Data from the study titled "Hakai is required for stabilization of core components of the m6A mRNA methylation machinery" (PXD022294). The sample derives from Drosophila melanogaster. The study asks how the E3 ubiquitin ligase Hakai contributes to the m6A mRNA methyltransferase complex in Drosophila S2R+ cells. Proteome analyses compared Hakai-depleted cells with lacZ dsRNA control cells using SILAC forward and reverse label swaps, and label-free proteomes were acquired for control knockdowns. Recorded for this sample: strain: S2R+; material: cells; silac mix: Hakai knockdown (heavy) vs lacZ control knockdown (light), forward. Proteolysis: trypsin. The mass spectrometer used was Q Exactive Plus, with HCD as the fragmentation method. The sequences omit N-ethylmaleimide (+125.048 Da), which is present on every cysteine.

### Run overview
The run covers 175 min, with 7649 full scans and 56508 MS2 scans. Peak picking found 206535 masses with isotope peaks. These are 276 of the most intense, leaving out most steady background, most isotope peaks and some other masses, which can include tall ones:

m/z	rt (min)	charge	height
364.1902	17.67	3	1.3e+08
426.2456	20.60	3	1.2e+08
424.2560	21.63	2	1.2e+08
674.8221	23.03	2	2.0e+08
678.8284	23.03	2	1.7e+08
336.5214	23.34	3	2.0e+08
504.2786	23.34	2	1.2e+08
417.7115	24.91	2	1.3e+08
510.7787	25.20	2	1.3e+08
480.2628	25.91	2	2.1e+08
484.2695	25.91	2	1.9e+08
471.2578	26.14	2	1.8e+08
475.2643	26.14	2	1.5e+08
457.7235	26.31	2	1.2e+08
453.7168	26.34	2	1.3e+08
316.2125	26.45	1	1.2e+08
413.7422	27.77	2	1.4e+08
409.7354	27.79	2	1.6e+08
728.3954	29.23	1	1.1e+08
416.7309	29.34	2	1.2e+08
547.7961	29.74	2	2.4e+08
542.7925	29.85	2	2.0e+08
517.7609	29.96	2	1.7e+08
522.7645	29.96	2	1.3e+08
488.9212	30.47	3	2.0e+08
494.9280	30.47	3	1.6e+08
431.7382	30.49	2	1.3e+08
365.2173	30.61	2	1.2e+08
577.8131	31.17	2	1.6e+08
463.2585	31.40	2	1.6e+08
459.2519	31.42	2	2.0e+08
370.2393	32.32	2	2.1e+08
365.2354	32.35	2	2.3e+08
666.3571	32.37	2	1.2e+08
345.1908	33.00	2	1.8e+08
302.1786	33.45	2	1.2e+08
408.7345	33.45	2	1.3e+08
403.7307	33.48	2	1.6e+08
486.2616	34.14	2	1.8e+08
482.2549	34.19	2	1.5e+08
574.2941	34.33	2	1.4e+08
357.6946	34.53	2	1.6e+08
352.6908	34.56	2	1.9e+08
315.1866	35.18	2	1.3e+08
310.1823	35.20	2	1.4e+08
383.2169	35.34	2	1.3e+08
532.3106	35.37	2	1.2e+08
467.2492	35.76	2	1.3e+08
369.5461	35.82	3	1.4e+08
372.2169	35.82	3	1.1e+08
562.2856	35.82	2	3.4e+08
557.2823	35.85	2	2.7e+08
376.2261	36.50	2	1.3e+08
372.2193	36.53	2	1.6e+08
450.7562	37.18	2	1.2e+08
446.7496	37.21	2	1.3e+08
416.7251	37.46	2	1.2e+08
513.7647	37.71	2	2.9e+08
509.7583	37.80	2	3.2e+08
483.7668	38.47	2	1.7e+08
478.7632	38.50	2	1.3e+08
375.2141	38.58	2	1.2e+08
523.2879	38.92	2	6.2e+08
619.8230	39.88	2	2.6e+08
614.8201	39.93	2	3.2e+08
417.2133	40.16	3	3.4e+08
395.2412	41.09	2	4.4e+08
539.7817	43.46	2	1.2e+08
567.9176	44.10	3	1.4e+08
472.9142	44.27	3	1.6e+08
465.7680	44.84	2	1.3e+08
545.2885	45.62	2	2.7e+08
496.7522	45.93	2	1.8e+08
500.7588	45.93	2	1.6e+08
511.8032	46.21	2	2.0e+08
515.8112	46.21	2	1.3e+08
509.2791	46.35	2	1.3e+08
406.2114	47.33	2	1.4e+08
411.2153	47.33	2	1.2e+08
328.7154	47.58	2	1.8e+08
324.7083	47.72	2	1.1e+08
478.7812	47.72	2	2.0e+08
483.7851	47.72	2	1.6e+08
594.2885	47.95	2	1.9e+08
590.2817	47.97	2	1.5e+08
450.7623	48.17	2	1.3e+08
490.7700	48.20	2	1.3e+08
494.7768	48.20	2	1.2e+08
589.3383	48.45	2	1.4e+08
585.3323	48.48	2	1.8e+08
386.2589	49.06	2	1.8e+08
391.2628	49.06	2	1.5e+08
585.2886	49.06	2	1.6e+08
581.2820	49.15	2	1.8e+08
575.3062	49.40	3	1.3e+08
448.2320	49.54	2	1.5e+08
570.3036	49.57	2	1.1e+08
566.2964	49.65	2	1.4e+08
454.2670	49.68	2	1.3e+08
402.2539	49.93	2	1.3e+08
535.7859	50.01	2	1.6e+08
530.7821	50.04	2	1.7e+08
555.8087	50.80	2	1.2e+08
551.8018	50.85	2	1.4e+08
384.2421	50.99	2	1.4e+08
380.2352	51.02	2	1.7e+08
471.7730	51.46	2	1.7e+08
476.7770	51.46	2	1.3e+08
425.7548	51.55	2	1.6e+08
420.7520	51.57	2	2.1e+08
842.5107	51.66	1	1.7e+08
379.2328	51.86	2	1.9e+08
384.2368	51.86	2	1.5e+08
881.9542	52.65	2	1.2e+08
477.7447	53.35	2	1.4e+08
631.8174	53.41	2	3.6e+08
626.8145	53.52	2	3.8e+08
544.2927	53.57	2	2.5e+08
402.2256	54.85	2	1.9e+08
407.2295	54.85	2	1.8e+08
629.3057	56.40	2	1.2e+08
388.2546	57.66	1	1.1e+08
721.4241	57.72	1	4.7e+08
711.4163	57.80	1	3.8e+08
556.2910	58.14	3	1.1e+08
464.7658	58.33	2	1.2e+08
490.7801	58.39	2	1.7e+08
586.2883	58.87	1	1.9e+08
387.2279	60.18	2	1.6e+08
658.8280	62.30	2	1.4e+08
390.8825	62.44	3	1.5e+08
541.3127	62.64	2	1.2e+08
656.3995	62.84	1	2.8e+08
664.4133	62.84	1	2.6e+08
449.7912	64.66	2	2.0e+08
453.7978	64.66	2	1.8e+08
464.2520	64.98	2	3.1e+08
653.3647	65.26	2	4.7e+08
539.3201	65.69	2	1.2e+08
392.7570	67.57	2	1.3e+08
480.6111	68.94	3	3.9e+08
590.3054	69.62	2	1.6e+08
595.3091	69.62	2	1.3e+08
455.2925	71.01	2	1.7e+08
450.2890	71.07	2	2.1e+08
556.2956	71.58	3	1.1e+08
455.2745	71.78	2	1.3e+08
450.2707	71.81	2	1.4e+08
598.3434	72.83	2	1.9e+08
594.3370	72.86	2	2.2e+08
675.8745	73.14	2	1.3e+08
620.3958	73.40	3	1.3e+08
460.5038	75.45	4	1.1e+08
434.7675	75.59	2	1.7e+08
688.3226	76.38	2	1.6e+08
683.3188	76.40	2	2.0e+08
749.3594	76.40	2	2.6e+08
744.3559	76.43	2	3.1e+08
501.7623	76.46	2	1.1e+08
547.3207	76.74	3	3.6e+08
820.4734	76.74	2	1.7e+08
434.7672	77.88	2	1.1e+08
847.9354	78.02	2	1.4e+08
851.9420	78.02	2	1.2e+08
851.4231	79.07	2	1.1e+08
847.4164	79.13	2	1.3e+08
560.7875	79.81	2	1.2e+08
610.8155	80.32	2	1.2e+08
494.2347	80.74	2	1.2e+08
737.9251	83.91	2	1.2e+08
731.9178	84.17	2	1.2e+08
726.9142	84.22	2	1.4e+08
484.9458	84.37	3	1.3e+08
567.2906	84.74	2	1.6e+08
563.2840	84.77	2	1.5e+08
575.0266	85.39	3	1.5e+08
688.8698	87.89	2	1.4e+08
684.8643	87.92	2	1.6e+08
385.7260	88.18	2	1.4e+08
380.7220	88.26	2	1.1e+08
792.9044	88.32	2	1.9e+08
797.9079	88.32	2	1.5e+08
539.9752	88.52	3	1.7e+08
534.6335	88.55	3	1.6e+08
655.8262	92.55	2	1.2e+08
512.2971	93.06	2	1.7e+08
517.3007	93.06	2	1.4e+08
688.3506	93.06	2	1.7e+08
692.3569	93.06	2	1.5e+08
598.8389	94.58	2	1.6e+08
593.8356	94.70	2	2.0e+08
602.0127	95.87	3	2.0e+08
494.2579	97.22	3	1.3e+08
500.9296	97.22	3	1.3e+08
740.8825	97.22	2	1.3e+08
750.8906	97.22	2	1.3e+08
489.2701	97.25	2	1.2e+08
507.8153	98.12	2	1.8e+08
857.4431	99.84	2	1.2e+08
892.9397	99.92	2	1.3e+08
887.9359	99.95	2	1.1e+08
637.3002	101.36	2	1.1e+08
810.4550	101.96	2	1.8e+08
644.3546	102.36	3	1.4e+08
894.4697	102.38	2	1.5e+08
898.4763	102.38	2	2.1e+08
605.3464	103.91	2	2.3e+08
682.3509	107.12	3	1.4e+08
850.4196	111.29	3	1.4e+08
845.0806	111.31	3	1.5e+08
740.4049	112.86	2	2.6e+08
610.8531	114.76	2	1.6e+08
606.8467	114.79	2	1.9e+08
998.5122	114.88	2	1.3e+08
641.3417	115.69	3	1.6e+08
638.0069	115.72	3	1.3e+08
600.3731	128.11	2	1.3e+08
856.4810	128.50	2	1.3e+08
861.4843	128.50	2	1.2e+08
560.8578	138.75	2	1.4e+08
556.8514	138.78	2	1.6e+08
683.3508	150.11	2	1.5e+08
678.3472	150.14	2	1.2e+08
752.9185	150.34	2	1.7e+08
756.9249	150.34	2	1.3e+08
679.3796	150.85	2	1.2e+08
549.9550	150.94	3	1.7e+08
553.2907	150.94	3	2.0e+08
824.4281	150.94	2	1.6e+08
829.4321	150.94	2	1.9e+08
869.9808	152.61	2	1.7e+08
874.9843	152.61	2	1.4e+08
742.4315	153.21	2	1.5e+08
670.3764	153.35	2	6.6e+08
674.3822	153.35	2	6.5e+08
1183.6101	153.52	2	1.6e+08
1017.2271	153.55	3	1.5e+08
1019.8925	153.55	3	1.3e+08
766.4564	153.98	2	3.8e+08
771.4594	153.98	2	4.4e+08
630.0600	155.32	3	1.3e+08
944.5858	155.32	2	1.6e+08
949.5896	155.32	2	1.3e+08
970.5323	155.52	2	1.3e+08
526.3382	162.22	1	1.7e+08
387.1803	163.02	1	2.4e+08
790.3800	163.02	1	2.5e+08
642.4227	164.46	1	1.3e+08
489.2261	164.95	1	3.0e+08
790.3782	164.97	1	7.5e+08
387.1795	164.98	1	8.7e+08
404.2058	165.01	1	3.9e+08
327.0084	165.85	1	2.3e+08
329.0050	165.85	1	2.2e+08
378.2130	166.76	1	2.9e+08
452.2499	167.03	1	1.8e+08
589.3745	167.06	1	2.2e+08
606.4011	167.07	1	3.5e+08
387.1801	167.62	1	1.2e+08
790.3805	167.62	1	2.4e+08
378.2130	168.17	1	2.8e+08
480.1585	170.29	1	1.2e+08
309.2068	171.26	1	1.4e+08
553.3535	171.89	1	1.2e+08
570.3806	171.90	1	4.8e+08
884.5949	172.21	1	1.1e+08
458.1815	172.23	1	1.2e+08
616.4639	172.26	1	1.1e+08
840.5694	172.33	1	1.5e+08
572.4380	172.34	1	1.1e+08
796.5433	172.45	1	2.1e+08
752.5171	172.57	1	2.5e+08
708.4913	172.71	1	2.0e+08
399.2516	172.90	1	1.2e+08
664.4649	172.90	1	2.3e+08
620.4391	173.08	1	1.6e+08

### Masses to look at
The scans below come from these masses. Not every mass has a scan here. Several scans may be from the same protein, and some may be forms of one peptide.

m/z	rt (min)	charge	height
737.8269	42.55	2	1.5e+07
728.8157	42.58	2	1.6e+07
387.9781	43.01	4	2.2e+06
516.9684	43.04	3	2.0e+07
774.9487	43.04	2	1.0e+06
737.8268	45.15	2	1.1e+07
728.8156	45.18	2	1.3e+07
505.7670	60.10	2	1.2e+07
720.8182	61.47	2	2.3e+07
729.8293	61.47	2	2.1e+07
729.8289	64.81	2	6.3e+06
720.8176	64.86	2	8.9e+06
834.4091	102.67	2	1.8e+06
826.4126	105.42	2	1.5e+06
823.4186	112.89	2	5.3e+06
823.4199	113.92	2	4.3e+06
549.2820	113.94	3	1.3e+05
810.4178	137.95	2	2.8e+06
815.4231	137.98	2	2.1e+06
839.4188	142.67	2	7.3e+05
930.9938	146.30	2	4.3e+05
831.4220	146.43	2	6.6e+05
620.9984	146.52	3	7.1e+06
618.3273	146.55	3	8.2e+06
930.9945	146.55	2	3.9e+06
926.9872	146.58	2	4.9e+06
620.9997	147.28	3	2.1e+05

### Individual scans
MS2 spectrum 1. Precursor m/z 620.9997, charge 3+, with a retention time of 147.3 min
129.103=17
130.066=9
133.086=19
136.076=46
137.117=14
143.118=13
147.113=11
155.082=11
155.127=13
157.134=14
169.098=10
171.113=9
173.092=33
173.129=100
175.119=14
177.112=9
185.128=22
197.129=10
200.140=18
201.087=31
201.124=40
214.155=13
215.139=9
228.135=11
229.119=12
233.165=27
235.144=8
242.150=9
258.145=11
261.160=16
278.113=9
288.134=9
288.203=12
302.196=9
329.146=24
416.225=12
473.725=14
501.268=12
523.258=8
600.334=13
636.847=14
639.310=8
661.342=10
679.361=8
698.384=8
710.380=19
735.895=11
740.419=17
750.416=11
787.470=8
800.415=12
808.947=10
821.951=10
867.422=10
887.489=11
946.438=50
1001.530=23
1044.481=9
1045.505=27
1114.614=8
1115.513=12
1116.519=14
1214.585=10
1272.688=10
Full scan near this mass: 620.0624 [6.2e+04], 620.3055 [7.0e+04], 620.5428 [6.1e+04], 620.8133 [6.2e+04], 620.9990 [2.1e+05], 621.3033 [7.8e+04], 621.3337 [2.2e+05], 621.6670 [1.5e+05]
Assigned peaks: y1 at 155.127; y2 at 302.196; y6 at 740.419; y7 at 887.489; y8 at 1001.530; y8 2+ at 501.268; y9 at 1114.614; y11 at 1272.688; y11 2+ at 636.847; y12 2+ at 710.380; b2 at 201.087; b3 at 329.146; y1-H2O at 137.117; y14-H2O 2+ at 821.951; a2 at 173.092
Putative peptide: AEQIFSALNFTSHIFK(+8), almost certain, 99%

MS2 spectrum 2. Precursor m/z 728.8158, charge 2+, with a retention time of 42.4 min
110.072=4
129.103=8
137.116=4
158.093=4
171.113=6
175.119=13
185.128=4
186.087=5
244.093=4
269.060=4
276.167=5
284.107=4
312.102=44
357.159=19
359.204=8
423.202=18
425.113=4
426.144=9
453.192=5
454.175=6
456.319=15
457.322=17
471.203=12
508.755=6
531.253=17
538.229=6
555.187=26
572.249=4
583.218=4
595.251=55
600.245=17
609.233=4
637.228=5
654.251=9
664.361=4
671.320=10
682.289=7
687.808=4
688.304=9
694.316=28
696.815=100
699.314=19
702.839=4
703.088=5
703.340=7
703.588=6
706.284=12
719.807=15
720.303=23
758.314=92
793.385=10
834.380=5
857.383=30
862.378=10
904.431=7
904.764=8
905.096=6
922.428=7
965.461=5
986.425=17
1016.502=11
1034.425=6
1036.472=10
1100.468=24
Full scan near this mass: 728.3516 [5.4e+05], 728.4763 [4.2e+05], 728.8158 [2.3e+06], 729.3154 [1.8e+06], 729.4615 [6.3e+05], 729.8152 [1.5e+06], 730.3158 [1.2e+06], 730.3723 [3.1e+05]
Assigned peaks: y1 at 175.119; y2 at 276.167; y3 at 423.202; y4 at 538.229; y5 at 595.251; y6 at 758.314; y7 at 857.383; y8 at 986.425; y9 at 1100.468; b2 at 357.159; b3 at 471.203; b4 at 600.245; b5 at 699.314; b6 at 862.378; b8 at 1034.425; y1-NH3 at 158.093; y3-CH4SO at 359.204; y5-CH4SO at 531.253; y6-CH4SO at 694.316; y7-CH4SO at 793.385; y8-CH4SO at 922.428; y9-CH4SO at 1036.472; b3-H2O at 453.192; b3-NH3 at 454.175; b4-NH3 at 583.218; b5-NH3 at 682.289; a4 at 572.249; a5 at 671.320; a6 at 834.380; precursor-CH4SO 2+ at 696.815; precursor-H2O 2+ at 719.807; precursor-NH3 2+ at 720.303; int(NE) at 244.093
Putative peptide: CKNEVYGDM(ox)TR, almost certain, 99%

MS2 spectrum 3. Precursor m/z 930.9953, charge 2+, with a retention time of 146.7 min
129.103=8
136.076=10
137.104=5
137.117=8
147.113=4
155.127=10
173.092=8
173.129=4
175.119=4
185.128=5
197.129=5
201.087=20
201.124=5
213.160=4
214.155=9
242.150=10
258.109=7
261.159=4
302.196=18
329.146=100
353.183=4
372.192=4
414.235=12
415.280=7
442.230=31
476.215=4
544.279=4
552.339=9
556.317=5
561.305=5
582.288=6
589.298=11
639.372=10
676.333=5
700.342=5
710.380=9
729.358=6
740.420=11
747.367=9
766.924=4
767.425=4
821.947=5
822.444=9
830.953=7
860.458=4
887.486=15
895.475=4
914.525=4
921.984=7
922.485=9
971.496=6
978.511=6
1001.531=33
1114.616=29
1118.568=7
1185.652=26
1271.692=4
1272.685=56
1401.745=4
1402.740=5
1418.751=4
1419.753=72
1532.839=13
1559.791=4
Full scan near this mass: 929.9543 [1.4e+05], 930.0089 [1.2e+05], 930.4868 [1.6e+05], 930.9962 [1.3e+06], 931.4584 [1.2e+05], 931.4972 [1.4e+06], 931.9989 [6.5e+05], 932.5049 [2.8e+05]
The same neutral mass as scan 1, at another charge. The peaks in common include that scan's y1, y2, y6, y7, y8, y9, y11 and y12 2+.
Assigned peaks: y1 at 155.127; y2 at 302.196; y3 at 415.280; y4 at 552.339; y5 at 639.372; y6 at 740.420; y7 at 887.486; y8 at 1001.531; y9 at 1114.616; y10 at 1185.652; y11 at 1272.685; y12 at 1419.753; y12 2+ at 710.380; y13 at 1532.839; y13 2+ at 766.924; y14 2+ at 830.953; y15 2+ at 895.475; b2 at 201.087; b3 at 329.146; b4 at 442.230; b5 at 589.298; b6 at 676.333; b7 at 747.367; b8 at 860.458; b14 at 1559.791; y1-H2O at 137.117; y12-H2O at 1401.745; y14-H2O 2+ at 821.947; y14-NH3 2+ at 822.444; b7-H2O at 729.358; a2 at 173.092; a4 at 414.235; a5 at 561.305; precursor-H2O 2+ at 921.984; precursor-NH3 2+ at 922.485; int(AL) at 185.128; int(QI-CO) at 214.155; int(QI) at 242.150; int(EQ) at 258.109; int(IF) at 261.159; y13 2+ isotope at 767.425; y12-H2O isotope at 1402.740
Putative peptide: AEQIFSALNFTSHIFK(+8), almost certain, 99%

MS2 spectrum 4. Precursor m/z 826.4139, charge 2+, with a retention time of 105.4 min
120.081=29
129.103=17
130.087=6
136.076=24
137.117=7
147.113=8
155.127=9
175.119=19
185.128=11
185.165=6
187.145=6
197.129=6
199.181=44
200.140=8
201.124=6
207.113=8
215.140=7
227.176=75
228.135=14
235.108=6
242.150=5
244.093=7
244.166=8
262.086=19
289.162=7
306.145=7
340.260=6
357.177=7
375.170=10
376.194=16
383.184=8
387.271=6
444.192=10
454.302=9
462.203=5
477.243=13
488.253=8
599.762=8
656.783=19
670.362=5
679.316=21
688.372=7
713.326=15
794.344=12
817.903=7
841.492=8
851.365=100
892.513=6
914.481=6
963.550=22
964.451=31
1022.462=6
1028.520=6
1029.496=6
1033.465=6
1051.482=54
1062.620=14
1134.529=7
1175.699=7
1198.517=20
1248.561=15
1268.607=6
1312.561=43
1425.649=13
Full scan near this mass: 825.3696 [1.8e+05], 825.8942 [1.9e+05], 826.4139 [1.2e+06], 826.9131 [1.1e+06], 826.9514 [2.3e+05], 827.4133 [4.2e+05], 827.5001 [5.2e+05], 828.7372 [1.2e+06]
Assigned peaks: y1 at 175.119; y2 at 289.162; y3 at 376.194; y4 at 477.243; y5 at 679.316; y6 at 794.344; y7 at 851.365; y8 at 964.451; y9 at 1051.482; y10 at 1198.517; y10 2+ at 599.762; y11 at 1312.561; y11 2+ at 656.783; y12 at 1425.649; y12 2+ at 713.326; b2 at 227.176; b3 at 340.260; b4 at 454.302; b6 at 688.372; y9-H2O at 1033.465; y11-CH4SO at 1248.561; b6-H2O at 670.362; a2 at 199.181; precursor-NH3 2+ at 817.903; int(IN-CO) at 200.140; int(SI) at 201.124; int(IN) at 228.135; int(NM(ox)) at 262.086; int(INM(ox)) at 375.170; int(INM(ox)S) at 462.203; int(LINM(ox)) at 488.253
Putative peptide: LLINM(ox)SIGDW(ox)TSNR, highly likely, 90%

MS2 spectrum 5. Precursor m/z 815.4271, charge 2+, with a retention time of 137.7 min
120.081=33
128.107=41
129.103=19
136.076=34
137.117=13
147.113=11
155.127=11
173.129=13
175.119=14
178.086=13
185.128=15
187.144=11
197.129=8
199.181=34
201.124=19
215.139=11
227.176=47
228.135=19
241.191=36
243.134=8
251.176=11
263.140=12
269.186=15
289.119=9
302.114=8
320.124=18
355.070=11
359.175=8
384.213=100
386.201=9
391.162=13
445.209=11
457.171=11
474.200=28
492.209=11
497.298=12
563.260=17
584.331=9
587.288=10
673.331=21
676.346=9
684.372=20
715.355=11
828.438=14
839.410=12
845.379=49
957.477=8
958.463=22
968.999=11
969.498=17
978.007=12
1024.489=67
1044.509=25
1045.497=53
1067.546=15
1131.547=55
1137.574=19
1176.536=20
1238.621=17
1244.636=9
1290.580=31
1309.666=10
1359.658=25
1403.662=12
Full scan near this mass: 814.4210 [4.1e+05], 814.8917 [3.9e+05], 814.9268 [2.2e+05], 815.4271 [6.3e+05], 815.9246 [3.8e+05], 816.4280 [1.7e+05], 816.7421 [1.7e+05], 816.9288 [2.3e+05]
Relative to scan 4, the neutral mass is about 21.97 Da lighter. Recurring here: that scan's b2. Moved by the same mass: that scan's y10 to 1176.536, y11 to 1290.580, y12 to 1403.662.
Assigned peaks: y1 at 185.128; y3 at 386.201; y5 at 673.331; y7 at 845.379; y8 at 958.463; y9 at 1045.497; y10 at 1176.536; y11 at 1290.580; y12 at 1403.662; b2 at 227.176; b11 at 1244.636; a2 at 199.181; int(INM) at 359.175
Putative peptide: LLINMSIGDWTSNR(+10), highly likely, 90%

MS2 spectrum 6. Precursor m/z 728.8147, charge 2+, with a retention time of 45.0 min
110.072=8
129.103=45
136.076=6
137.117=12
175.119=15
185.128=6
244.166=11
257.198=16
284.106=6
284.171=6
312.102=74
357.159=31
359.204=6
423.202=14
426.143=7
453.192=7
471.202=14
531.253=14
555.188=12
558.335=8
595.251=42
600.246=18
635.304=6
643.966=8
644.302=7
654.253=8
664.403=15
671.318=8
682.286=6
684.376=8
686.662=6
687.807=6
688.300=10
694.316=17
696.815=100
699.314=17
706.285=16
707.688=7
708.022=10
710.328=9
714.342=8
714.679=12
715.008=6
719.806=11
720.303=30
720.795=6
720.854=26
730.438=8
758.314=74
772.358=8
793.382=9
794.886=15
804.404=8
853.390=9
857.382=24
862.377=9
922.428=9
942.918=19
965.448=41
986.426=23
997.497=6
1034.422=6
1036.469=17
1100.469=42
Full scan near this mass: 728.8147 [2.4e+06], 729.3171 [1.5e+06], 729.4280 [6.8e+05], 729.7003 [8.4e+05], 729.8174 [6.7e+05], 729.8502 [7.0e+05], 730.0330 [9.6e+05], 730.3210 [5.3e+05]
The same precursor as scan 2, but 3 min later. Recurring here: that scan's b8, y1, y3, y5, y6, y7, y8 and y9.
Assigned peaks: y1 at 175.119; y3 at 423.202; y5 at 595.251; y6 at 758.314; y7 at 857.382; y8 at 986.426; y9 at 1100.469; b2 at 357.159; b3 at 471.202; b4 at 600.246; b5 at 699.314; b6 at 862.377; b8 at 1034.422; y3-CH4SO at 359.204; y5-CH4SO at 531.253; y6-CH4SO at 694.316; y7-CH4SO at 793.382; y8-CH4SO at 922.428; y9-CH4SO at 1036.469; b3-H2O at 453.192; b5-NH3 at 682.286; a5 at 671.318; precursor-CH4SO 2+ at 696.815; precursor-H2O 2+ at 719.806; precursor-NH3 2+ at 720.303; imm. Y at 136.076
Putative peptide: CKNEVYGDM(ox)TR, almost certain, 99%

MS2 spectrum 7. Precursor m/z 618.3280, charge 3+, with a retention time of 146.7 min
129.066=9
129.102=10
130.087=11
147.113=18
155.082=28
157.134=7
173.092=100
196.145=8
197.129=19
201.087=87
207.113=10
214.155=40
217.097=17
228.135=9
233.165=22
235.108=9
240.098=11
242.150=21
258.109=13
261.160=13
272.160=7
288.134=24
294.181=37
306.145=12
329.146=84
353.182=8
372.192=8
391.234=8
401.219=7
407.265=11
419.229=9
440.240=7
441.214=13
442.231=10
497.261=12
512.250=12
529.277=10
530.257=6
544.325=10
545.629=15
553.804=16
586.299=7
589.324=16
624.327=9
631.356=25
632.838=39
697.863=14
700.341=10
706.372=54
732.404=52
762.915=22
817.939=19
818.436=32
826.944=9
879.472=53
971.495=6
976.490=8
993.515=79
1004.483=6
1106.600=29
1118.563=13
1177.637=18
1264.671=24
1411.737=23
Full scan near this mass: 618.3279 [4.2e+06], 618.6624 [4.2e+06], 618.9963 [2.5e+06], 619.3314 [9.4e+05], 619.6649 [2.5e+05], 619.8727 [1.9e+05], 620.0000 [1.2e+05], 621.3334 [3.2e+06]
Relative to scan 3, the neutral mass is about 8.01 Da lighter. Shared peaks include scan 3's b2, b3 and b4. Shifted by that mass: scan 3's y1 to 147.113, y2 to 294.181, y3 to 407.265, y4 to 544.325, y5 to 631.356.
Assigned peaks: y1 at 147.113; y2 at 294.181; y3 at 407.265; y4 at 544.325; y5 at 631.356; y6 at 732.404; y7 at 879.472; y7 2+ at 440.240; y8 at 993.515; y8 2+ at 497.261; y9 at 1106.600; y9 2+ at 553.804; y10 at 1177.637; y10 2+ at 589.324; y11 at 1264.671; y11 2+ at 632.838; y12 at 1411.737; y12 2+ at 706.372; y13 2+ at 762.915; y14 2+ at 826.944; b2 at 201.087; b3 at 329.146; b4 at 442.231; y1-H2O at 129.102; y1-NH3 at 130.087; y8-NH3 at 976.490; y11-NH3 2+ at 624.327; y12-NH3 2+ at 697.863; y14-H2O 2+ at 817.939; y14-NH3 2+ at 818.436; a2 at 173.092; int(FS-CO) at 207.113; int(QI-CO) at 214.155; int(FS-H2O) at 217.097; int(LN) at 228.135; int(IF-CO) at 233.165; int(FS) at 235.108; int(EQ-H2O) at 240.098; int(QI) at 242.150; int(EQ) at 258.109; int(IF) at 261.160; int(SAL) at 272.160; int(FSA-H2O) at 288.134; int(FSA) at 306.145; int(IFSA) at 419.229
Putative peptide: AEQIFSALNFTSHIFK, almost certain, 99%

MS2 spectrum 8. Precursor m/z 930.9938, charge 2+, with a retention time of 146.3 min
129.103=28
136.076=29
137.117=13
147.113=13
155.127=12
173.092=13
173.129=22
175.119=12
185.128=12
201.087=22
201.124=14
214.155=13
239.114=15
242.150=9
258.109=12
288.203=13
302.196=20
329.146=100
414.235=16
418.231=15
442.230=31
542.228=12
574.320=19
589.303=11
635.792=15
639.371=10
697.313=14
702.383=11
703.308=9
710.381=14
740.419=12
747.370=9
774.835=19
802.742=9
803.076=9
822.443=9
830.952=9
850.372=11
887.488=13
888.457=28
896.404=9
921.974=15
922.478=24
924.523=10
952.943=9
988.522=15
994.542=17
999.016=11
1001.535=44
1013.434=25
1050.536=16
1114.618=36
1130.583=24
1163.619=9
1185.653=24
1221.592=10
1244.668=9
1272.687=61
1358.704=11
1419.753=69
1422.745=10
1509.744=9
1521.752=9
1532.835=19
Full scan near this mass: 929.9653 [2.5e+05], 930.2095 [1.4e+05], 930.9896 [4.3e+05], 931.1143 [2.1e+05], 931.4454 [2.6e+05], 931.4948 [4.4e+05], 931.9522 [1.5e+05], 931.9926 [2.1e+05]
The same precursor as scan 3 and at about the same time. Recurring here: scan 3's y8, y9, y10, y11, y12, y12 2+, y13 and y14 2+.
Assigned peaks: y1 at 155.127; y2 at 302.196; y5 at 639.371; y6 at 740.419; y7 at 887.488; y8 at 1001.535; y9 at 1114.618; y10 at 1185.653; y11 at 1272.687; y12 at 1419.753; y12 2+ at 710.381; y13 at 1532.835; y14 2+ at 830.952; b2 at 201.087; b3 at 329.146; b4 at 442.230; b5 at 589.303; b7 at 747.370; y1-H2O at 137.117; y14-NH3 2+ at 822.443; a2 at 173.092; a4 at 414.235; precursor-NH3 2+ at 922.478; int(AL) at 185.128; int(QI-CO) at 214.155; int(QI) at 242.150; int(EQ) at 258.109
Putative peptide: AEQIFSALNFTSHIFK(+8), almost certain, 99%

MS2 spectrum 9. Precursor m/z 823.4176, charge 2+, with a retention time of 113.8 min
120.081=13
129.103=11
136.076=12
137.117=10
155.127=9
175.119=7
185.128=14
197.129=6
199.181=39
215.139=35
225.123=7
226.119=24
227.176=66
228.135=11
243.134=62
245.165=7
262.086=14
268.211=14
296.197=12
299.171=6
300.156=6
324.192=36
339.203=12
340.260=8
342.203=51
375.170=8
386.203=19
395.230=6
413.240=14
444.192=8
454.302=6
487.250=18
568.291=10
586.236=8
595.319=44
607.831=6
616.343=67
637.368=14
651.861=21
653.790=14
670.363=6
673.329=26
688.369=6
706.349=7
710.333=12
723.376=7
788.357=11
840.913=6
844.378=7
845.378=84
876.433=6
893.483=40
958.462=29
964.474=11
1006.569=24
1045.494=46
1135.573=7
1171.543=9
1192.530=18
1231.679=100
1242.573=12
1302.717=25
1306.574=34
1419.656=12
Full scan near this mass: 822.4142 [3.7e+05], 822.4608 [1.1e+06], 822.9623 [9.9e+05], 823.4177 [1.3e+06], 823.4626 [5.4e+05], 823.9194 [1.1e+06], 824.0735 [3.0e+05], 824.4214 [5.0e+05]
Compared with scan 4, the neutral mass is about 5.99 Da lighter. Recurring here: that scan's b2, b3, b4 and b6. Shifted by that mass: scan 4's y5 to 673.329, y6 to 788.357, y7 to 845.378, y8 to 958.462, y9 to 1045.494.
Assigned peaks: y1 at 185.128; y2 at 299.171; y3 at 386.203; y4 at 487.250; y5 at 673.329; y6 at 788.357; y7 at 845.378; y8 at 958.462; y9 at 1045.494; y10 at 1192.530; y11 at 1306.574; y11 2+ at 653.790; y12 at 1419.656; y12 2+ at 710.333; b2 at 227.176; b3 at 340.260; b4 at 454.302; b6 at 688.369; y11-CH4SO at 1242.573; b6-H2O at 670.363; a2 at 199.181; int(INM(ox)) at 375.170
Putative peptide: LLINM(ox)SIGDWTSNR(+10), almost certain, 99%

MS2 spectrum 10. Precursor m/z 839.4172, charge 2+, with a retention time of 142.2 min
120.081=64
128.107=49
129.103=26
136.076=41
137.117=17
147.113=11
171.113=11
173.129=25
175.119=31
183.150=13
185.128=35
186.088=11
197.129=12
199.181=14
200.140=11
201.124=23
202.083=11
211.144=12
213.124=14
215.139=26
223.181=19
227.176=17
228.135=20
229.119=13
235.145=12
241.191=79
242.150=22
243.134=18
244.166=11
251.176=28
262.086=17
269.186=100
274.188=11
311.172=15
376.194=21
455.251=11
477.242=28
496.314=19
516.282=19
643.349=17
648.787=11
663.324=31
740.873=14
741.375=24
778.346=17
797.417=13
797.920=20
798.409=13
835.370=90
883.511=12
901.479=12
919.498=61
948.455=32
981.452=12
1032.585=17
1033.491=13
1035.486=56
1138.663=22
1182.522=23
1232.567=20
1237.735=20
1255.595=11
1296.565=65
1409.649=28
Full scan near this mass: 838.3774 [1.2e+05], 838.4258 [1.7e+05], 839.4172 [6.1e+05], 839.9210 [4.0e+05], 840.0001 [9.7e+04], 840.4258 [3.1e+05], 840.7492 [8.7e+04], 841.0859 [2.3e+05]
Compared with scan 4, this peptide measures about 26.01 Da heavier. Shared peaks include that scan's y1, y3 and y4.
Assigned peaks: y1 at 175.119; y3 at 376.194; y4 at 477.242; y5 at 663.324; y6 at 778.346; y7 at 835.370; y8 at 948.455; y9 at 1035.486; y10 at 1182.522; y11 at 1296.565; y11 2+ at 648.787; y12 at 1409.649; b2 at 269.186; b4 at 496.314; b5 at 643.349; y11-CH4SO at 1232.567; b2-H2O at 251.176; a1 at 128.107; a2 at 241.191; int(IG) at 171.113; int(SI-CO) at 173.129; int(LI-CO) at 199.181; int(IN-CO) at 200.140; int(SI) at 201.124; int(SN) at 202.083; int(LI) at 227.176; int(IN) at 228.135; int(NM(ox)) at 262.086
Putative peptide: (ac)-LLINM(ox)SIGDWTSNR, more likely than not, 80%; else none of these, less likely, 20%

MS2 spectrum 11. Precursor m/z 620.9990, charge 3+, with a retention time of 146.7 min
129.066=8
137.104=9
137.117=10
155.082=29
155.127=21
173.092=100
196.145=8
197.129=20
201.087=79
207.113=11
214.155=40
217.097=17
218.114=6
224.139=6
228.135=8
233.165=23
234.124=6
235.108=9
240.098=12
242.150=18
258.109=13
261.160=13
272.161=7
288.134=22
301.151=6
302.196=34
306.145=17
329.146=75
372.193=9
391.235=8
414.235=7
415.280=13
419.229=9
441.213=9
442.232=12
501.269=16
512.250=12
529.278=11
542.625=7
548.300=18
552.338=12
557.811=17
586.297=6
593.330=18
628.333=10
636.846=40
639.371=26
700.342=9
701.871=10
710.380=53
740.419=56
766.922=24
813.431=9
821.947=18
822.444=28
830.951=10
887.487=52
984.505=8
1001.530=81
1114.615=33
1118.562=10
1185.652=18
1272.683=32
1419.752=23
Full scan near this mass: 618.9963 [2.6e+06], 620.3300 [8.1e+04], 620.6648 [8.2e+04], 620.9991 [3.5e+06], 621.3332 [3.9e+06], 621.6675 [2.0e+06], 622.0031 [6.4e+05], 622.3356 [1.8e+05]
Same neutral mass as scan 3, at another charge and at about the same time. Shared peaks include that scan's y8, y9, y10, y11, y12, y12 2+, y13 2+ and y14 2+.
Assigned peaks: y1 at 155.127; y2 at 302.196; y3 at 415.280; y4 at 552.338; y5 at 639.371; y6 at 740.419; y7 at 887.487; y8 at 1001.530; y8 2+ at 501.269; y9 at 1114.615; y9 2+ at 557.811; y10 at 1185.652; y10 2+ at 593.330; y11 at 1272.683; y11 2+ at 636.846; y12 at 1419.752; y12 2+ at 710.380; y13 2+ at 766.922; y14 2+ at 830.951; b2 at 201.087; b3 at 329.146; b4 at 442.232; y1-H2O at 137.117; y8-NH3 at 984.505; y11-NH3 2+ at 628.333; y12-NH3 2+ at 701.871; y14-H2O 2+ at 821.947; y14-NH3 2+ at 822.444; a2 at 173.092; a3 at 301.151; a4 at 414.235; int(FS-CO) at 207.113; int(QI-CO) at 214.155; int(FS-H2O) at 217.097; int(LN) at 228.135; int(IF-CO) at 233.165; int(FS) at 235.108; int(EQ-H2O) at 240.098; int(QI) at 242.150; int(EQ) at 258.109; int(IF) at 261.160; int(SAL) at 272.161; int(FSA-H2O) at 288.134; int(FSA) at 306.145; int(IFSA) at 419.229
Putative peptide: AEQIFSALNFTSHIFK(+8), almost certain, 99%

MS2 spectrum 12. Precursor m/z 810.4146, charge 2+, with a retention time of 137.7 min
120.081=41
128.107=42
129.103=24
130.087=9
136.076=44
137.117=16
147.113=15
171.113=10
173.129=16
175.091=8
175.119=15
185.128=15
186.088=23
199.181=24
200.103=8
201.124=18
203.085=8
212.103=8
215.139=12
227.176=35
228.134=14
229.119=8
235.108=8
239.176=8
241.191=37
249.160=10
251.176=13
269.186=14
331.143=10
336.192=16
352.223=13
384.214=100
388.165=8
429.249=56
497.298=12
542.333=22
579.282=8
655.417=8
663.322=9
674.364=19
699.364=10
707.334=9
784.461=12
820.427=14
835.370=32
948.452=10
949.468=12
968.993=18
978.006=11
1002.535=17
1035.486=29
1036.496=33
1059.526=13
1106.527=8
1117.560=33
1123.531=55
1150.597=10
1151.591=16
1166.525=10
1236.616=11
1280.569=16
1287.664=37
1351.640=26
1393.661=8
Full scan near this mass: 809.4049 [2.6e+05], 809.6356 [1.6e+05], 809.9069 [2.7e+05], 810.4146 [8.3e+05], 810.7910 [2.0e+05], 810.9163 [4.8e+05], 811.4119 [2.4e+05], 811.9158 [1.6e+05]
Compared with scan 5, this peptide measures about 10.03 Da lighter. Shared peaks include scan 5's b2. Shifted by that mass: scan 5's y5 to 663.322, y7 to 835.370, y8 to 948.452, y9 to 1035.486, y10 to 1166.525.
Assigned peaks: y1 at 175.119; y5 at 663.322; y7 at 835.370; y8 at 948.452; y9 at 1035.486; y10 at 1166.525; y11 at 1280.569; y12 at 1393.661; b2 at 227.176; a2 at 199.181; y9 isotope at 1036.496
Putative peptide: LLINMSIGDWTSNR, almost certain, 99%

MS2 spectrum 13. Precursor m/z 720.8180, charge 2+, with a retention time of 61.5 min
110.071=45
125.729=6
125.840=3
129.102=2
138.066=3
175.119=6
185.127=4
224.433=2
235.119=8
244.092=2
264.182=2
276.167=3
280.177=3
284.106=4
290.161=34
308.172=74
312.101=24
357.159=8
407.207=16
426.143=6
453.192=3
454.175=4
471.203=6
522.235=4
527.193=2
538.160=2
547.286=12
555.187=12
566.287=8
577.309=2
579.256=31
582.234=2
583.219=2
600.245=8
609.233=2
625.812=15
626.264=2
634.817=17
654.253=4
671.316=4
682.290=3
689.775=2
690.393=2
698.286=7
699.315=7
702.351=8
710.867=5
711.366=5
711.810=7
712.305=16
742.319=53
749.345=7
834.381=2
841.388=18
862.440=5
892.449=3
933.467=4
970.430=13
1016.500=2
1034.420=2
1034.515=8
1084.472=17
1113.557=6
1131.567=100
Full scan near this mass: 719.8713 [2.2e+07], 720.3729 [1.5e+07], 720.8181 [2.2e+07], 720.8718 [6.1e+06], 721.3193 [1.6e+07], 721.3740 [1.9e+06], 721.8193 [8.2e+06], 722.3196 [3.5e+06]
Compared with scan 6, this peptide measures about 15.99 Da lighter. The peaks in common include that scan's b2, b3, b4, b5, b8 and y1. Moved by the same mass: scan 6's y3 to 407.207, y5 to 579.256, y6 to 742.319, y7 to 841.388, y8 to 970.430.
Assigned peaks: y1 at 175.119; y2 at 276.167; y3 at 407.207; y4 at 522.235; y5 at 579.256; y6 at 742.319; y7 at 841.388; y8 at 970.430; y9 at 1084.472; b2 at 357.159; b3 at 471.203; b4 at 600.245; b5 at 699.315; b8 at 1034.420; b3-H2O at 453.192; b3-NH3 at 454.175; b4-H2O at 582.234; b4-NH3 at 583.219; b5-NH3 at 682.290; a5 at 671.316; precursor-H2O 2+ at 711.810; precursor-NH3 2+ at 712.305
Putative peptide: CKNEVYGDMTR, almost certain, 99%

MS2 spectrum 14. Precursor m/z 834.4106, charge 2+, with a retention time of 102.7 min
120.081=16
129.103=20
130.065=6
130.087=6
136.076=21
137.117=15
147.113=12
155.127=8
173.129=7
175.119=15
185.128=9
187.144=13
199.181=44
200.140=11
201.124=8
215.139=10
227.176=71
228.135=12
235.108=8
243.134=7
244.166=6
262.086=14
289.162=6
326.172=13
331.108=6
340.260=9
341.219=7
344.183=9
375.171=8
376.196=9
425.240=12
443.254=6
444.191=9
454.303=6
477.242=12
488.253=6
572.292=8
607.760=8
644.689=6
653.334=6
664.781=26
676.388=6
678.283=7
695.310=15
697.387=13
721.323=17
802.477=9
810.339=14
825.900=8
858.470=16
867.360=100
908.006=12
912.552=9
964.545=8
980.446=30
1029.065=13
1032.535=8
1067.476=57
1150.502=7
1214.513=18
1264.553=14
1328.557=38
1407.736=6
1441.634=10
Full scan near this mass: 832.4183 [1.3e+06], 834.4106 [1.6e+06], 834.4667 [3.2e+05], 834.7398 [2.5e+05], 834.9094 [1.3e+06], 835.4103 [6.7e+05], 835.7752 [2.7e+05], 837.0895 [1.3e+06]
Relative to scan 4, the neutral mass is about 15.99 Da heavier. The peaks in common include scan 4's b2, b3, b4, y1, y2, y3 and y4. Moved by the same mass: scan 4's y5 to 695.310, y6 to 810.339, y7 to 867.360, y8 to 980.446, y9 to 1067.476.
Assigned peaks: y1 at 175.119; y2 at 289.162; y3 at 376.196; y4 at 477.242; y5 at 695.310; y6 at 810.339; y7 at 867.360; y8 at 980.446; y9 at 1067.476; y10 at 1214.513; y10 2+ at 607.760; y11 at 1328.557; y11 2+ at 664.781; y12 at 1441.634; y12 2+ at 721.323; b2 at 227.176; b3 at 340.260; b4 at 454.303; b8 at 858.470; y5-NH3 at 678.283; y11-CH4SO at 1264.553; a2 at 199.181; precursor-NH3 2+ at 825.900; int(SI-CO) at 173.129; int(IN-CO) at 200.140; int(SI) at 201.124; int(IN) at 228.135; int(NM(ox)) at 262.086; int(LIN) at 341.219; int(INM(ox)) at 375.171; int(LINM(ox)) at 488.253
Putative peptide: LLINM(ox)SIGDW(diox)TSNR, highly likely, 90%

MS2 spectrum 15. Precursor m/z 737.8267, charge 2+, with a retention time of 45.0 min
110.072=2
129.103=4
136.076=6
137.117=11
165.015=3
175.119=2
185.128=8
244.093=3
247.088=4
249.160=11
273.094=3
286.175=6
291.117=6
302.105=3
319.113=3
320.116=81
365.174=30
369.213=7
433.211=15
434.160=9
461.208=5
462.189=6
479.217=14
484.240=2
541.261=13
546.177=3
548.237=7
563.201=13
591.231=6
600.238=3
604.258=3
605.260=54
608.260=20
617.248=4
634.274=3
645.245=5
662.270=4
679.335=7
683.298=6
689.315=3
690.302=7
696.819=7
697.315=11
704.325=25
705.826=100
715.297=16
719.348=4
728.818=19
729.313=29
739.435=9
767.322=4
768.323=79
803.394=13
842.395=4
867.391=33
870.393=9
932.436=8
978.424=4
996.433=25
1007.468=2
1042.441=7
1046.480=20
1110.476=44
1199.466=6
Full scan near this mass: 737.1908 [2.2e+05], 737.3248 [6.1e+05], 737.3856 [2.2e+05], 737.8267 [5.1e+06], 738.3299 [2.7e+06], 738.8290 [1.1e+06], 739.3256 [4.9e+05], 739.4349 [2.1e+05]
Assigned peaks: y1 at 185.128; y2 at 286.175; y3 at 433.211; y4 at 548.237; y5 at 605.260; y6 at 768.323; y7 at 867.391; y8 at 996.433; y9 at 1110.476; b2 at 365.174; b3 at 479.217; b4 at 608.260; b6 at 870.393; b8 at 1042.441; y3-CH4SO at 369.213; y4-CH4SO at 484.240; y5-CH4SO at 541.261; y6-CH4SO at 704.325; y7-CH4SO at 803.394; y8-CH4SO at 932.436; y8-H2O at 978.424; y9-CH4SO at 1046.480; b3-H2O at 461.208; b3-NH3 at 462.189; b4-NH3 at 591.231; b5-H2O at 689.315; b5-NH3 at 690.302; a6 at 842.395; precursor-CH4SO 2+ at 705.826; precursor-H2O 2+ at 728.818; precursor-NH3 2+ at 729.313; int(NE) at 244.093; imm. Y at 136.076
Putative peptide: CK(+8)NEVYGDM(ox)TR(+10), almost certain, 99%

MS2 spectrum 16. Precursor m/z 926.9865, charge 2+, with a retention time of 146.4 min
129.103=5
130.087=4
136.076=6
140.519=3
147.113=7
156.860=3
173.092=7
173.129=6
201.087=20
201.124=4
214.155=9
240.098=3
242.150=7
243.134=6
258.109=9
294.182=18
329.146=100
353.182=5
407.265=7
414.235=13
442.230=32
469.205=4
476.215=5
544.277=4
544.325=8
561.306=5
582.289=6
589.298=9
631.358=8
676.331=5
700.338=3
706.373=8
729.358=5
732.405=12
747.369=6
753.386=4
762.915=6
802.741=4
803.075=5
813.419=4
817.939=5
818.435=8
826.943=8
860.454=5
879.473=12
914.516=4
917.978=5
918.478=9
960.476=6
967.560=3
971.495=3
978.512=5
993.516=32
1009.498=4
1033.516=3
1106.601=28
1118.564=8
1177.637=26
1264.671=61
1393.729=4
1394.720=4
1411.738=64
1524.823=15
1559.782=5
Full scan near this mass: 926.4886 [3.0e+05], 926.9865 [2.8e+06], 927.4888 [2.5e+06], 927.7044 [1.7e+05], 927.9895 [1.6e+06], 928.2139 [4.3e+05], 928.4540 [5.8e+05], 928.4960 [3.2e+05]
The same neutral mass as scan 7, in a different charge state and at about the same time. The peaks in common include that scan's y8, y9, y10, y11, y12, y12 2+, y13 2+ and y14 2+.
Assigned peaks: y1 at 147.113; y2 at 294.182; y3 at 407.265; y4 at 544.325; y5 at 631.358; y6 at 732.405; y7 at 879.473; y8 at 993.516; y9 at 1106.601; y10 at 1177.637; y11 at 1264.671; y12 at 1411.738; y12 2+ at 706.373; y13 at 1524.823; y13 2+ at 762.915; y14 2+ at 826.943; b2 at 201.087; b3 at 329.146; b4 at 442.230; b5 at 589.298; b6 at 676.331; b7 at 747.369; b8 at 860.454; b14 at 1559.782; y1-H2O at 129.103; y1-NH3 at 130.087; y12-H2O at 1393.729; y12-NH3 at 1394.720; y14-H2O 2+ at 817.939; y14-NH3 2+ at 818.435; b7-H2O at 729.358; a2 at 173.092; a4 at 414.235; a5 at 561.306; precursor-H2O 2+ at 917.978; precursor-NH3 2+ at 918.478; int(QI-CO) at 214.155; int(EQ-H2O) at 240.098; int(QI) at 242.150; int(EQ) at 258.109
Putative peptide: AEQIFSALNFTSHIFK, almost certain, 99%

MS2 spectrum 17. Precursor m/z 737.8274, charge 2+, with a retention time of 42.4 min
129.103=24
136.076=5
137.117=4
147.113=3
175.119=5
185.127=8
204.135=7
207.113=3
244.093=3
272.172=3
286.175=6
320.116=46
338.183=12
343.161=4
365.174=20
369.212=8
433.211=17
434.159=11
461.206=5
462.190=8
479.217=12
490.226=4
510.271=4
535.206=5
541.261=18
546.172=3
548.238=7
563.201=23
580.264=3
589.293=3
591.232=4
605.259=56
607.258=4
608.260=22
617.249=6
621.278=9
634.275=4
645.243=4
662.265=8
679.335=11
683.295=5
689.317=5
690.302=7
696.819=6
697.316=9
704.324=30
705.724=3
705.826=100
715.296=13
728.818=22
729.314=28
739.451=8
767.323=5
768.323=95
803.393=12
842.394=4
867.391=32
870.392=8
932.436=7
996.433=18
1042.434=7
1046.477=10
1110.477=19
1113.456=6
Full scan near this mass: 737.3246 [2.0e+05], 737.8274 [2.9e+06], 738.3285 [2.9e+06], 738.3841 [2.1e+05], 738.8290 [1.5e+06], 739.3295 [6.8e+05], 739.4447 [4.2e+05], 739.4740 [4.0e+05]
Same precursor as scan 15, but 3 min earlier. Recurring here: that scan's y2, y3, y4, y5, y6, y7, y8 and y9.
Assigned peaks: y1 at 185.127; y2 at 286.175; y3 at 433.211; y4 at 548.238; y5 at 605.259; y6 at 768.323; y7 at 867.391; y8 at 996.433; y9 at 1110.477; b2 at 365.174; b3 at 479.217; b4 at 608.260; b6 at 870.392; b8 at 1042.434; y3-CH4SO at 369.212; y5-CH4SO at 541.261; y6-CH4SO at 704.324; y7-CH4SO at 803.393; y8-CH4SO at 932.436; y9-CH4SO at 1046.477; b3-H2O at 461.206; b3-NH3 at 462.190; b4-NH3 at 591.232; b5-H2O at 689.317; b5-NH3 at 690.302; a4 at 580.264; a6 at 842.394; precursor-CH4SO 2+ at 705.826; precursor-H2O 2+ at 728.818; precursor-NH3 2+ at 729.314; int(NE) at 244.093; int(NEV) at 343.161; imm. Y at 136.076
Putative peptide: CK(+8)NEVYGDM(ox)TR(+10), almost certain, 99%

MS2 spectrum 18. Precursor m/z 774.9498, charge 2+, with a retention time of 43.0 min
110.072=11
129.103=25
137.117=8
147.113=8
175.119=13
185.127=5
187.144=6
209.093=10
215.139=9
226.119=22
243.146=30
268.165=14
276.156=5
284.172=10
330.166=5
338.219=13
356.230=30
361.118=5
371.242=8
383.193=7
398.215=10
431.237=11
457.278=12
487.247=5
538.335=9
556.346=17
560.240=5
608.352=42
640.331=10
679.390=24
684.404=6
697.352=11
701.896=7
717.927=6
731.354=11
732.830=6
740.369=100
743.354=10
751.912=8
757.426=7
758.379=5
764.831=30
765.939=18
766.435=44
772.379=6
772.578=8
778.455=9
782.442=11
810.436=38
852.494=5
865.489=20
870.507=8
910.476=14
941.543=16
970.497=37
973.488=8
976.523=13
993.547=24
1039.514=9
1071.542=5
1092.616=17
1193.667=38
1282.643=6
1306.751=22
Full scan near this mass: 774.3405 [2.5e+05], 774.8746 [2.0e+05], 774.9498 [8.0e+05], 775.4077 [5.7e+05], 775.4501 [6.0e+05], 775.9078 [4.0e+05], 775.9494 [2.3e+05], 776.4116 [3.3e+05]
Assigned peaks: y1 at 147.113; y2 at 284.172; y3 at 398.215; y5 at 608.352; y6 at 679.390; y7 at 778.455; y8 at 865.489; y9 at 993.547; y10 at 1092.616; y11 at 1193.667; y12 at 1306.751; y13 2+ at 717.927; b2 at 243.146; b3 at 356.230; b4 at 457.278; b5 at 556.346; b6 at 684.404; b8 at 870.507; b9 at 941.543; b13 2+ at 701.896; y1-H2O at 129.103; y9-NH3 at 976.523; b2-NH3 at 226.119; b3-H2O at 338.219; b5-H2O at 538.335; b8-H2O at 852.494; precursor-H2O 2+ at 765.939; precursor-NH3 2+ at 766.435; int(LT-CO) at 187.144; int(LT) at 215.139; int(VAP) at 268.165; imm. H at 110.072
Putative peptide: NKLTVQSVAPINHK, almost certain, 99%

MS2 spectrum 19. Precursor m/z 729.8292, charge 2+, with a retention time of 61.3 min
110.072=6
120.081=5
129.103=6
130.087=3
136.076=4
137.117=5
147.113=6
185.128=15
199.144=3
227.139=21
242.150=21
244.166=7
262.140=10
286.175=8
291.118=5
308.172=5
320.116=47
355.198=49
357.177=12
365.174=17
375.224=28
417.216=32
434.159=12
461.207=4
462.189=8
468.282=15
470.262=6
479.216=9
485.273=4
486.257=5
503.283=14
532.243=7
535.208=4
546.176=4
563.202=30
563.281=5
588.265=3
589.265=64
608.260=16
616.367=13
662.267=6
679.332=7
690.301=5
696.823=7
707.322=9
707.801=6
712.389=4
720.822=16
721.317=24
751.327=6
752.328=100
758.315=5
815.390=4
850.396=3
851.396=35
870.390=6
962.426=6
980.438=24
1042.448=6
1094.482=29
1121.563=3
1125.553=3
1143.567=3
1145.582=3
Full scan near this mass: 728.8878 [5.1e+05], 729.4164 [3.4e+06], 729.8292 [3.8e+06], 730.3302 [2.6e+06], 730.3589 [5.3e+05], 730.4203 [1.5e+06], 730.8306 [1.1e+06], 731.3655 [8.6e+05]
Compared with scan 15, this peptide measures about 15.99 Da lighter. Recurring here: that scan's b2, b3, b4, b6, b8, y1 and y2. Moved by the same mass: scan 15's y3 to 417.216, y4 to 532.243, y5 to 589.265, y6 to 752.328, y7 to 851.396.
Assigned peaks: y1 at 185.128; y2 at 286.175; y3 at 417.216; y4 at 532.243; y5 at 589.265; y6 at 752.328; y7 at 851.396; y8 at 980.438; y9 at 1094.482; b2 at 365.174; b3 at 479.216; b4 at 608.260; b5 at 707.322; b6 at 870.390; b8 at 1042.448; y8-H2O at 962.426; b3-H2O at 461.207; b3-NH3 at 462.189; b5-NH3 at 690.301; a5 at 679.332; precursor-H2O 2+ at 720.822; precursor-NH3 2+ at 721.317; imm. Y at 136.076
Putative peptide: CK(+8)NEVYGDMTR(+10), almost certain, 99%

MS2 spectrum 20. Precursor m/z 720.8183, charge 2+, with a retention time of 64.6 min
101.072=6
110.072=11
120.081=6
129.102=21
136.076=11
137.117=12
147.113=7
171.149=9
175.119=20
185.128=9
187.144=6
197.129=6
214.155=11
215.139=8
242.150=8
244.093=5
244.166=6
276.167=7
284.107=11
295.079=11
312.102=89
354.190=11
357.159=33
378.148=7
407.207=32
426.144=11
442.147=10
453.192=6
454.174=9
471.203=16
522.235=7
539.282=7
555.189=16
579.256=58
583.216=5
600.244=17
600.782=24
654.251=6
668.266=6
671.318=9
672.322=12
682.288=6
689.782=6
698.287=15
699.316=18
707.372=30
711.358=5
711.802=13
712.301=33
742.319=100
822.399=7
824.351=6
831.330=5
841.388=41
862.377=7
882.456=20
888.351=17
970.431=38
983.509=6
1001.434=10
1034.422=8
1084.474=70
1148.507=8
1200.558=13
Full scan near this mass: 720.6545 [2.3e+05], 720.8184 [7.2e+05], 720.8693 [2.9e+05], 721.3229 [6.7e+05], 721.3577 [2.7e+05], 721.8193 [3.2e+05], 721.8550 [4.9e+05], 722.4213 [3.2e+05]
The same precursor as scan 13, but 3 min later. Shared peaks include that scan's y2, y3, y4, y5, y6, y7, y8 and y9.
Assigned peaks: y1 at 175.119; y2 at 276.167; y3 at 407.207; y4 at 522.235; y5 at 579.256; y6 at 742.319; y7 at 841.388; y8 at 970.431; y9 at 1084.474; b2 at 357.159; b3 at 471.203; b4 at 600.244; b5 at 699.316; b6 at 862.377; b8 at 1034.422; b3-H2O at 453.192; b3-NH3 at 454.174; b4-NH3 at 583.216; b5-NH3 at 682.288; a5 at 671.318; precursor-NH3 2+ at 712.301; int(NE) at 244.093; imm. Y at 136.076
Putative peptide: CKNEVYGDMTR, almost certain, 99%

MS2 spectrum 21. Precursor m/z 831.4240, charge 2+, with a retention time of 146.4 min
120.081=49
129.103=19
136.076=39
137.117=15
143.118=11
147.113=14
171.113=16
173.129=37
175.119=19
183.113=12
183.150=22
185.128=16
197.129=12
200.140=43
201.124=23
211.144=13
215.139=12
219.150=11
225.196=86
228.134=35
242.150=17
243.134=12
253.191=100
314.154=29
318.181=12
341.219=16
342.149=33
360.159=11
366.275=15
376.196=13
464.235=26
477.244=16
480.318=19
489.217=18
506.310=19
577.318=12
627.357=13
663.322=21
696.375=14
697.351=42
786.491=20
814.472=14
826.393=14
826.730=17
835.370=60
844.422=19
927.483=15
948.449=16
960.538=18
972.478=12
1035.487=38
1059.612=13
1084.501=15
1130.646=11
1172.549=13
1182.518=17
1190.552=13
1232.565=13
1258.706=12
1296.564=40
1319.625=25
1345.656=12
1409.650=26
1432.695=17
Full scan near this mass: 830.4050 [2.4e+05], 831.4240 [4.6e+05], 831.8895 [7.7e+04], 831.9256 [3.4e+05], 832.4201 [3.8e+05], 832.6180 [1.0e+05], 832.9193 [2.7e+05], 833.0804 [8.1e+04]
Relative to scan 4, the neutral mass is about 10.02 Da heavier. The peaks in common include scan 4's y1, y3 and y4.
Assigned peaks: y1 at 175.119; y3 at 376.196; y4 at 477.244; y5 at 663.322; y7 at 835.370; y8 at 948.449; y9 at 1035.487; y10 at 1182.518; y11 at 1296.564; y12 at 1409.650; b2 at 253.191; b3 at 366.275; b4 at 480.318; b5 at 627.357; y11-CH4SO at 1232.565; y12-CH4SO at 1345.656; b6-H2O at 696.375; a2 at 225.196; int(LIN) at 341.219
Putative peptide: (+26)-LLINM(ox)SIGDWTSNR, highly likely, 85%; else none of these, less likely, 15%

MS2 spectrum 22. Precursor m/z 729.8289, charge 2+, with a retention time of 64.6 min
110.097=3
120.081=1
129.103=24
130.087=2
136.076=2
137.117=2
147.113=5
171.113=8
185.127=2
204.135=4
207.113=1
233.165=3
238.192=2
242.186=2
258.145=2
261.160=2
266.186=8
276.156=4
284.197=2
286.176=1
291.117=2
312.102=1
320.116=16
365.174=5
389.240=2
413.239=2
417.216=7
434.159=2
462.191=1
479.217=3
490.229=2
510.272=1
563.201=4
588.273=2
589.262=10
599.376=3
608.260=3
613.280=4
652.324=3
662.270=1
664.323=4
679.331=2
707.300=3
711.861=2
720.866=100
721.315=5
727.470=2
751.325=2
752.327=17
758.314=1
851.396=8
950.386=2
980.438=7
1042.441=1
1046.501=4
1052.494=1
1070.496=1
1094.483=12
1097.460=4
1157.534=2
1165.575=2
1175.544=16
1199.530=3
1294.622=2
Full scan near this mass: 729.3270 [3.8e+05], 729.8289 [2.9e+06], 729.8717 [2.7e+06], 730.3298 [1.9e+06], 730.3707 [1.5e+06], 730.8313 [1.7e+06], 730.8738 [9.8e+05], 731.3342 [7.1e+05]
Same precursor as scan 19, but 3 min later. Shared peaks include that scan's y1, y2, y3, y5, y6, y7, y8 and y9.
Assigned peaks: y1 at 185.127; y2 at 286.176; y3 at 417.216; y5 at 589.262; y6 at 752.327; y7 at 851.396; y8 at 980.438; y9 at 1094.483; b2 at 365.174; b3 at 479.217; b4 at 608.260; b8 at 1042.441; b3-NH3 at 462.191; precursor-NH3 2+ at 721.315; imm. Y at 136.076
Putative peptide: CK(+8)NEVYGDMTR(+10), almost certain, 99%

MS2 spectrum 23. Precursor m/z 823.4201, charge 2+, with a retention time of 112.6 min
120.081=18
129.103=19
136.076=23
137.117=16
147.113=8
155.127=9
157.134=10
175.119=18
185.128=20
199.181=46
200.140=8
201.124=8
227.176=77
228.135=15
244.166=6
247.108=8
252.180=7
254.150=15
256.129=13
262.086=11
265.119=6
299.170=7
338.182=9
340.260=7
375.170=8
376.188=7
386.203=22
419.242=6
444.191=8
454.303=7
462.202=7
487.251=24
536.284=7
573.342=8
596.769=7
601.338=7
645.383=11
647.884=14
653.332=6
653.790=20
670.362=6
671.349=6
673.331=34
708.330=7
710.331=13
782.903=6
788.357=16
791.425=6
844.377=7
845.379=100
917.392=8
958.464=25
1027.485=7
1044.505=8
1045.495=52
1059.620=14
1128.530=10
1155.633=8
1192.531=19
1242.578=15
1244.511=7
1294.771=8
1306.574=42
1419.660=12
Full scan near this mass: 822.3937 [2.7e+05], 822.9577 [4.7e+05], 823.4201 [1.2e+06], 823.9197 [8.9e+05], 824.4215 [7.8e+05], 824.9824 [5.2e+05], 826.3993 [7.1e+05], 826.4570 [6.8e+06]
The same precursor as scan 9. The peaks in common include scan 9's y7, y8, y9, y10, y11, y11 2+, y12 and y12 2+.
Assigned peaks: y1 at 185.128; y2 at 299.170; y3 at 386.203; y4 at 487.251; y5 at 673.331; y6 at 788.357; y7 at 845.379; y8 at 958.464; y9 at 1045.495; y10 at 1192.531; y10 2+ at 596.769; y11 at 1306.574; y11 2+ at 653.790; y12 at 1419.660; y12 2+ at 710.331; b2 at 227.176; b3 at 340.260; b4 at 454.303; b5 at 601.338; y9-H2O at 1027.485; y10-CH4SO at 1128.530; y11-CH4SO at 1242.578; b6-H2O at 670.362; b6-NH3 at 671.349; a2 at 199.181; a5 at 573.342; int(IN-CO) at 200.140; int(SI) at 201.124; int(IN) at 228.135; int(NM(ox)) at 262.086; int(INM(ox)) at 375.170; int(INM(ox)S) at 462.202
Putative peptide: LLINM(ox)SIGDWTSNR(+10), almost certain, 99%

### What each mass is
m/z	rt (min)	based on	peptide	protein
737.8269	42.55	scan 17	CK(+8)NEVYGDM(ox)TR(+10)	RPA1
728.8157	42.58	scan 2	CKNEVYGDM(ox)TR	RPA1
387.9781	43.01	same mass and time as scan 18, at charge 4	NKLTVQSVAPINHK	RPA1
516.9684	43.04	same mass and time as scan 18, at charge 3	NKLTVQSVAPINHK	RPA1
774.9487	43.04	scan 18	NKLTVQSVAPINHK	RPA1
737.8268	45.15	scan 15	CK(+8)NEVYGDM(ox)TR(+10)	RPA1
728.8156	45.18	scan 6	CKNEVYGDM(ox)TR	RPA1
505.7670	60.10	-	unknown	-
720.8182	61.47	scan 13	CKNEVYGDMTR	RPA1
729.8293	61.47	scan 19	CK(+8)NEVYGDMTR(+10)	RPA1
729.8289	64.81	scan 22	CK(+8)NEVYGDMTR(+10)	RPA1
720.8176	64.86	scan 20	CKNEVYGDMTR	RPA1
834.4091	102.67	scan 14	LLINM(ox)SIGDW(diox)TSNR	RPA1
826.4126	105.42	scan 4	LLINM(ox)SIGDW(ox)TSNR	RPA1
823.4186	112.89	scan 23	LLINM(ox)SIGDWTSNR(+10)	RPA1
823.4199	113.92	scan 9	LLINM(ox)SIGDWTSNR(+10)	RPA1
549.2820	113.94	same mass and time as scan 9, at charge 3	LLINM(ox)SIGDWTSNR(+10)	RPA1
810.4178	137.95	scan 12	LLINMSIGDWTSNR	RPA1
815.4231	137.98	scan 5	LLINMSIGDWTSNR(+10)	RPA1
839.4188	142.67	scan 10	(ac)-LLINM(ox)SIGDWTSNR (uncertain)	RPA1, if the peptide is right
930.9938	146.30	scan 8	AEQIFSALNFTSHIFK(+8)	RPA1
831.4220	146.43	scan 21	(+26)-LLINM(ox)SIGDWTSNR	RPA1
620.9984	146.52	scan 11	AEQIFSALNFTSHIFK(+8)	RPA1
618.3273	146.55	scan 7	AEQIFSALNFTSHIFK	RPA1
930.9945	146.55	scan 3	AEQIFSALNFTSHIFK(+8)	RPA1
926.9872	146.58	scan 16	AEQIFSALNFTSHIFK	RPA1
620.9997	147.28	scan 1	AEQIFSALNFTSHIFK(+8)	RPA1

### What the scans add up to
- Scans 1, 2, 3, 4, 5, 6, 7, 8, 9, 11, 12, 13, 14, 15, 16, 17, 18, 19, 20, 21, 22 and 23: 4 peptides of Replication protein A 70 kDa DNA-binding subunit (RPA1, Q24492). These scans cover residues 497-510, 541-556 and 559-583 of its 603 residues. Scan 10 may belong here too.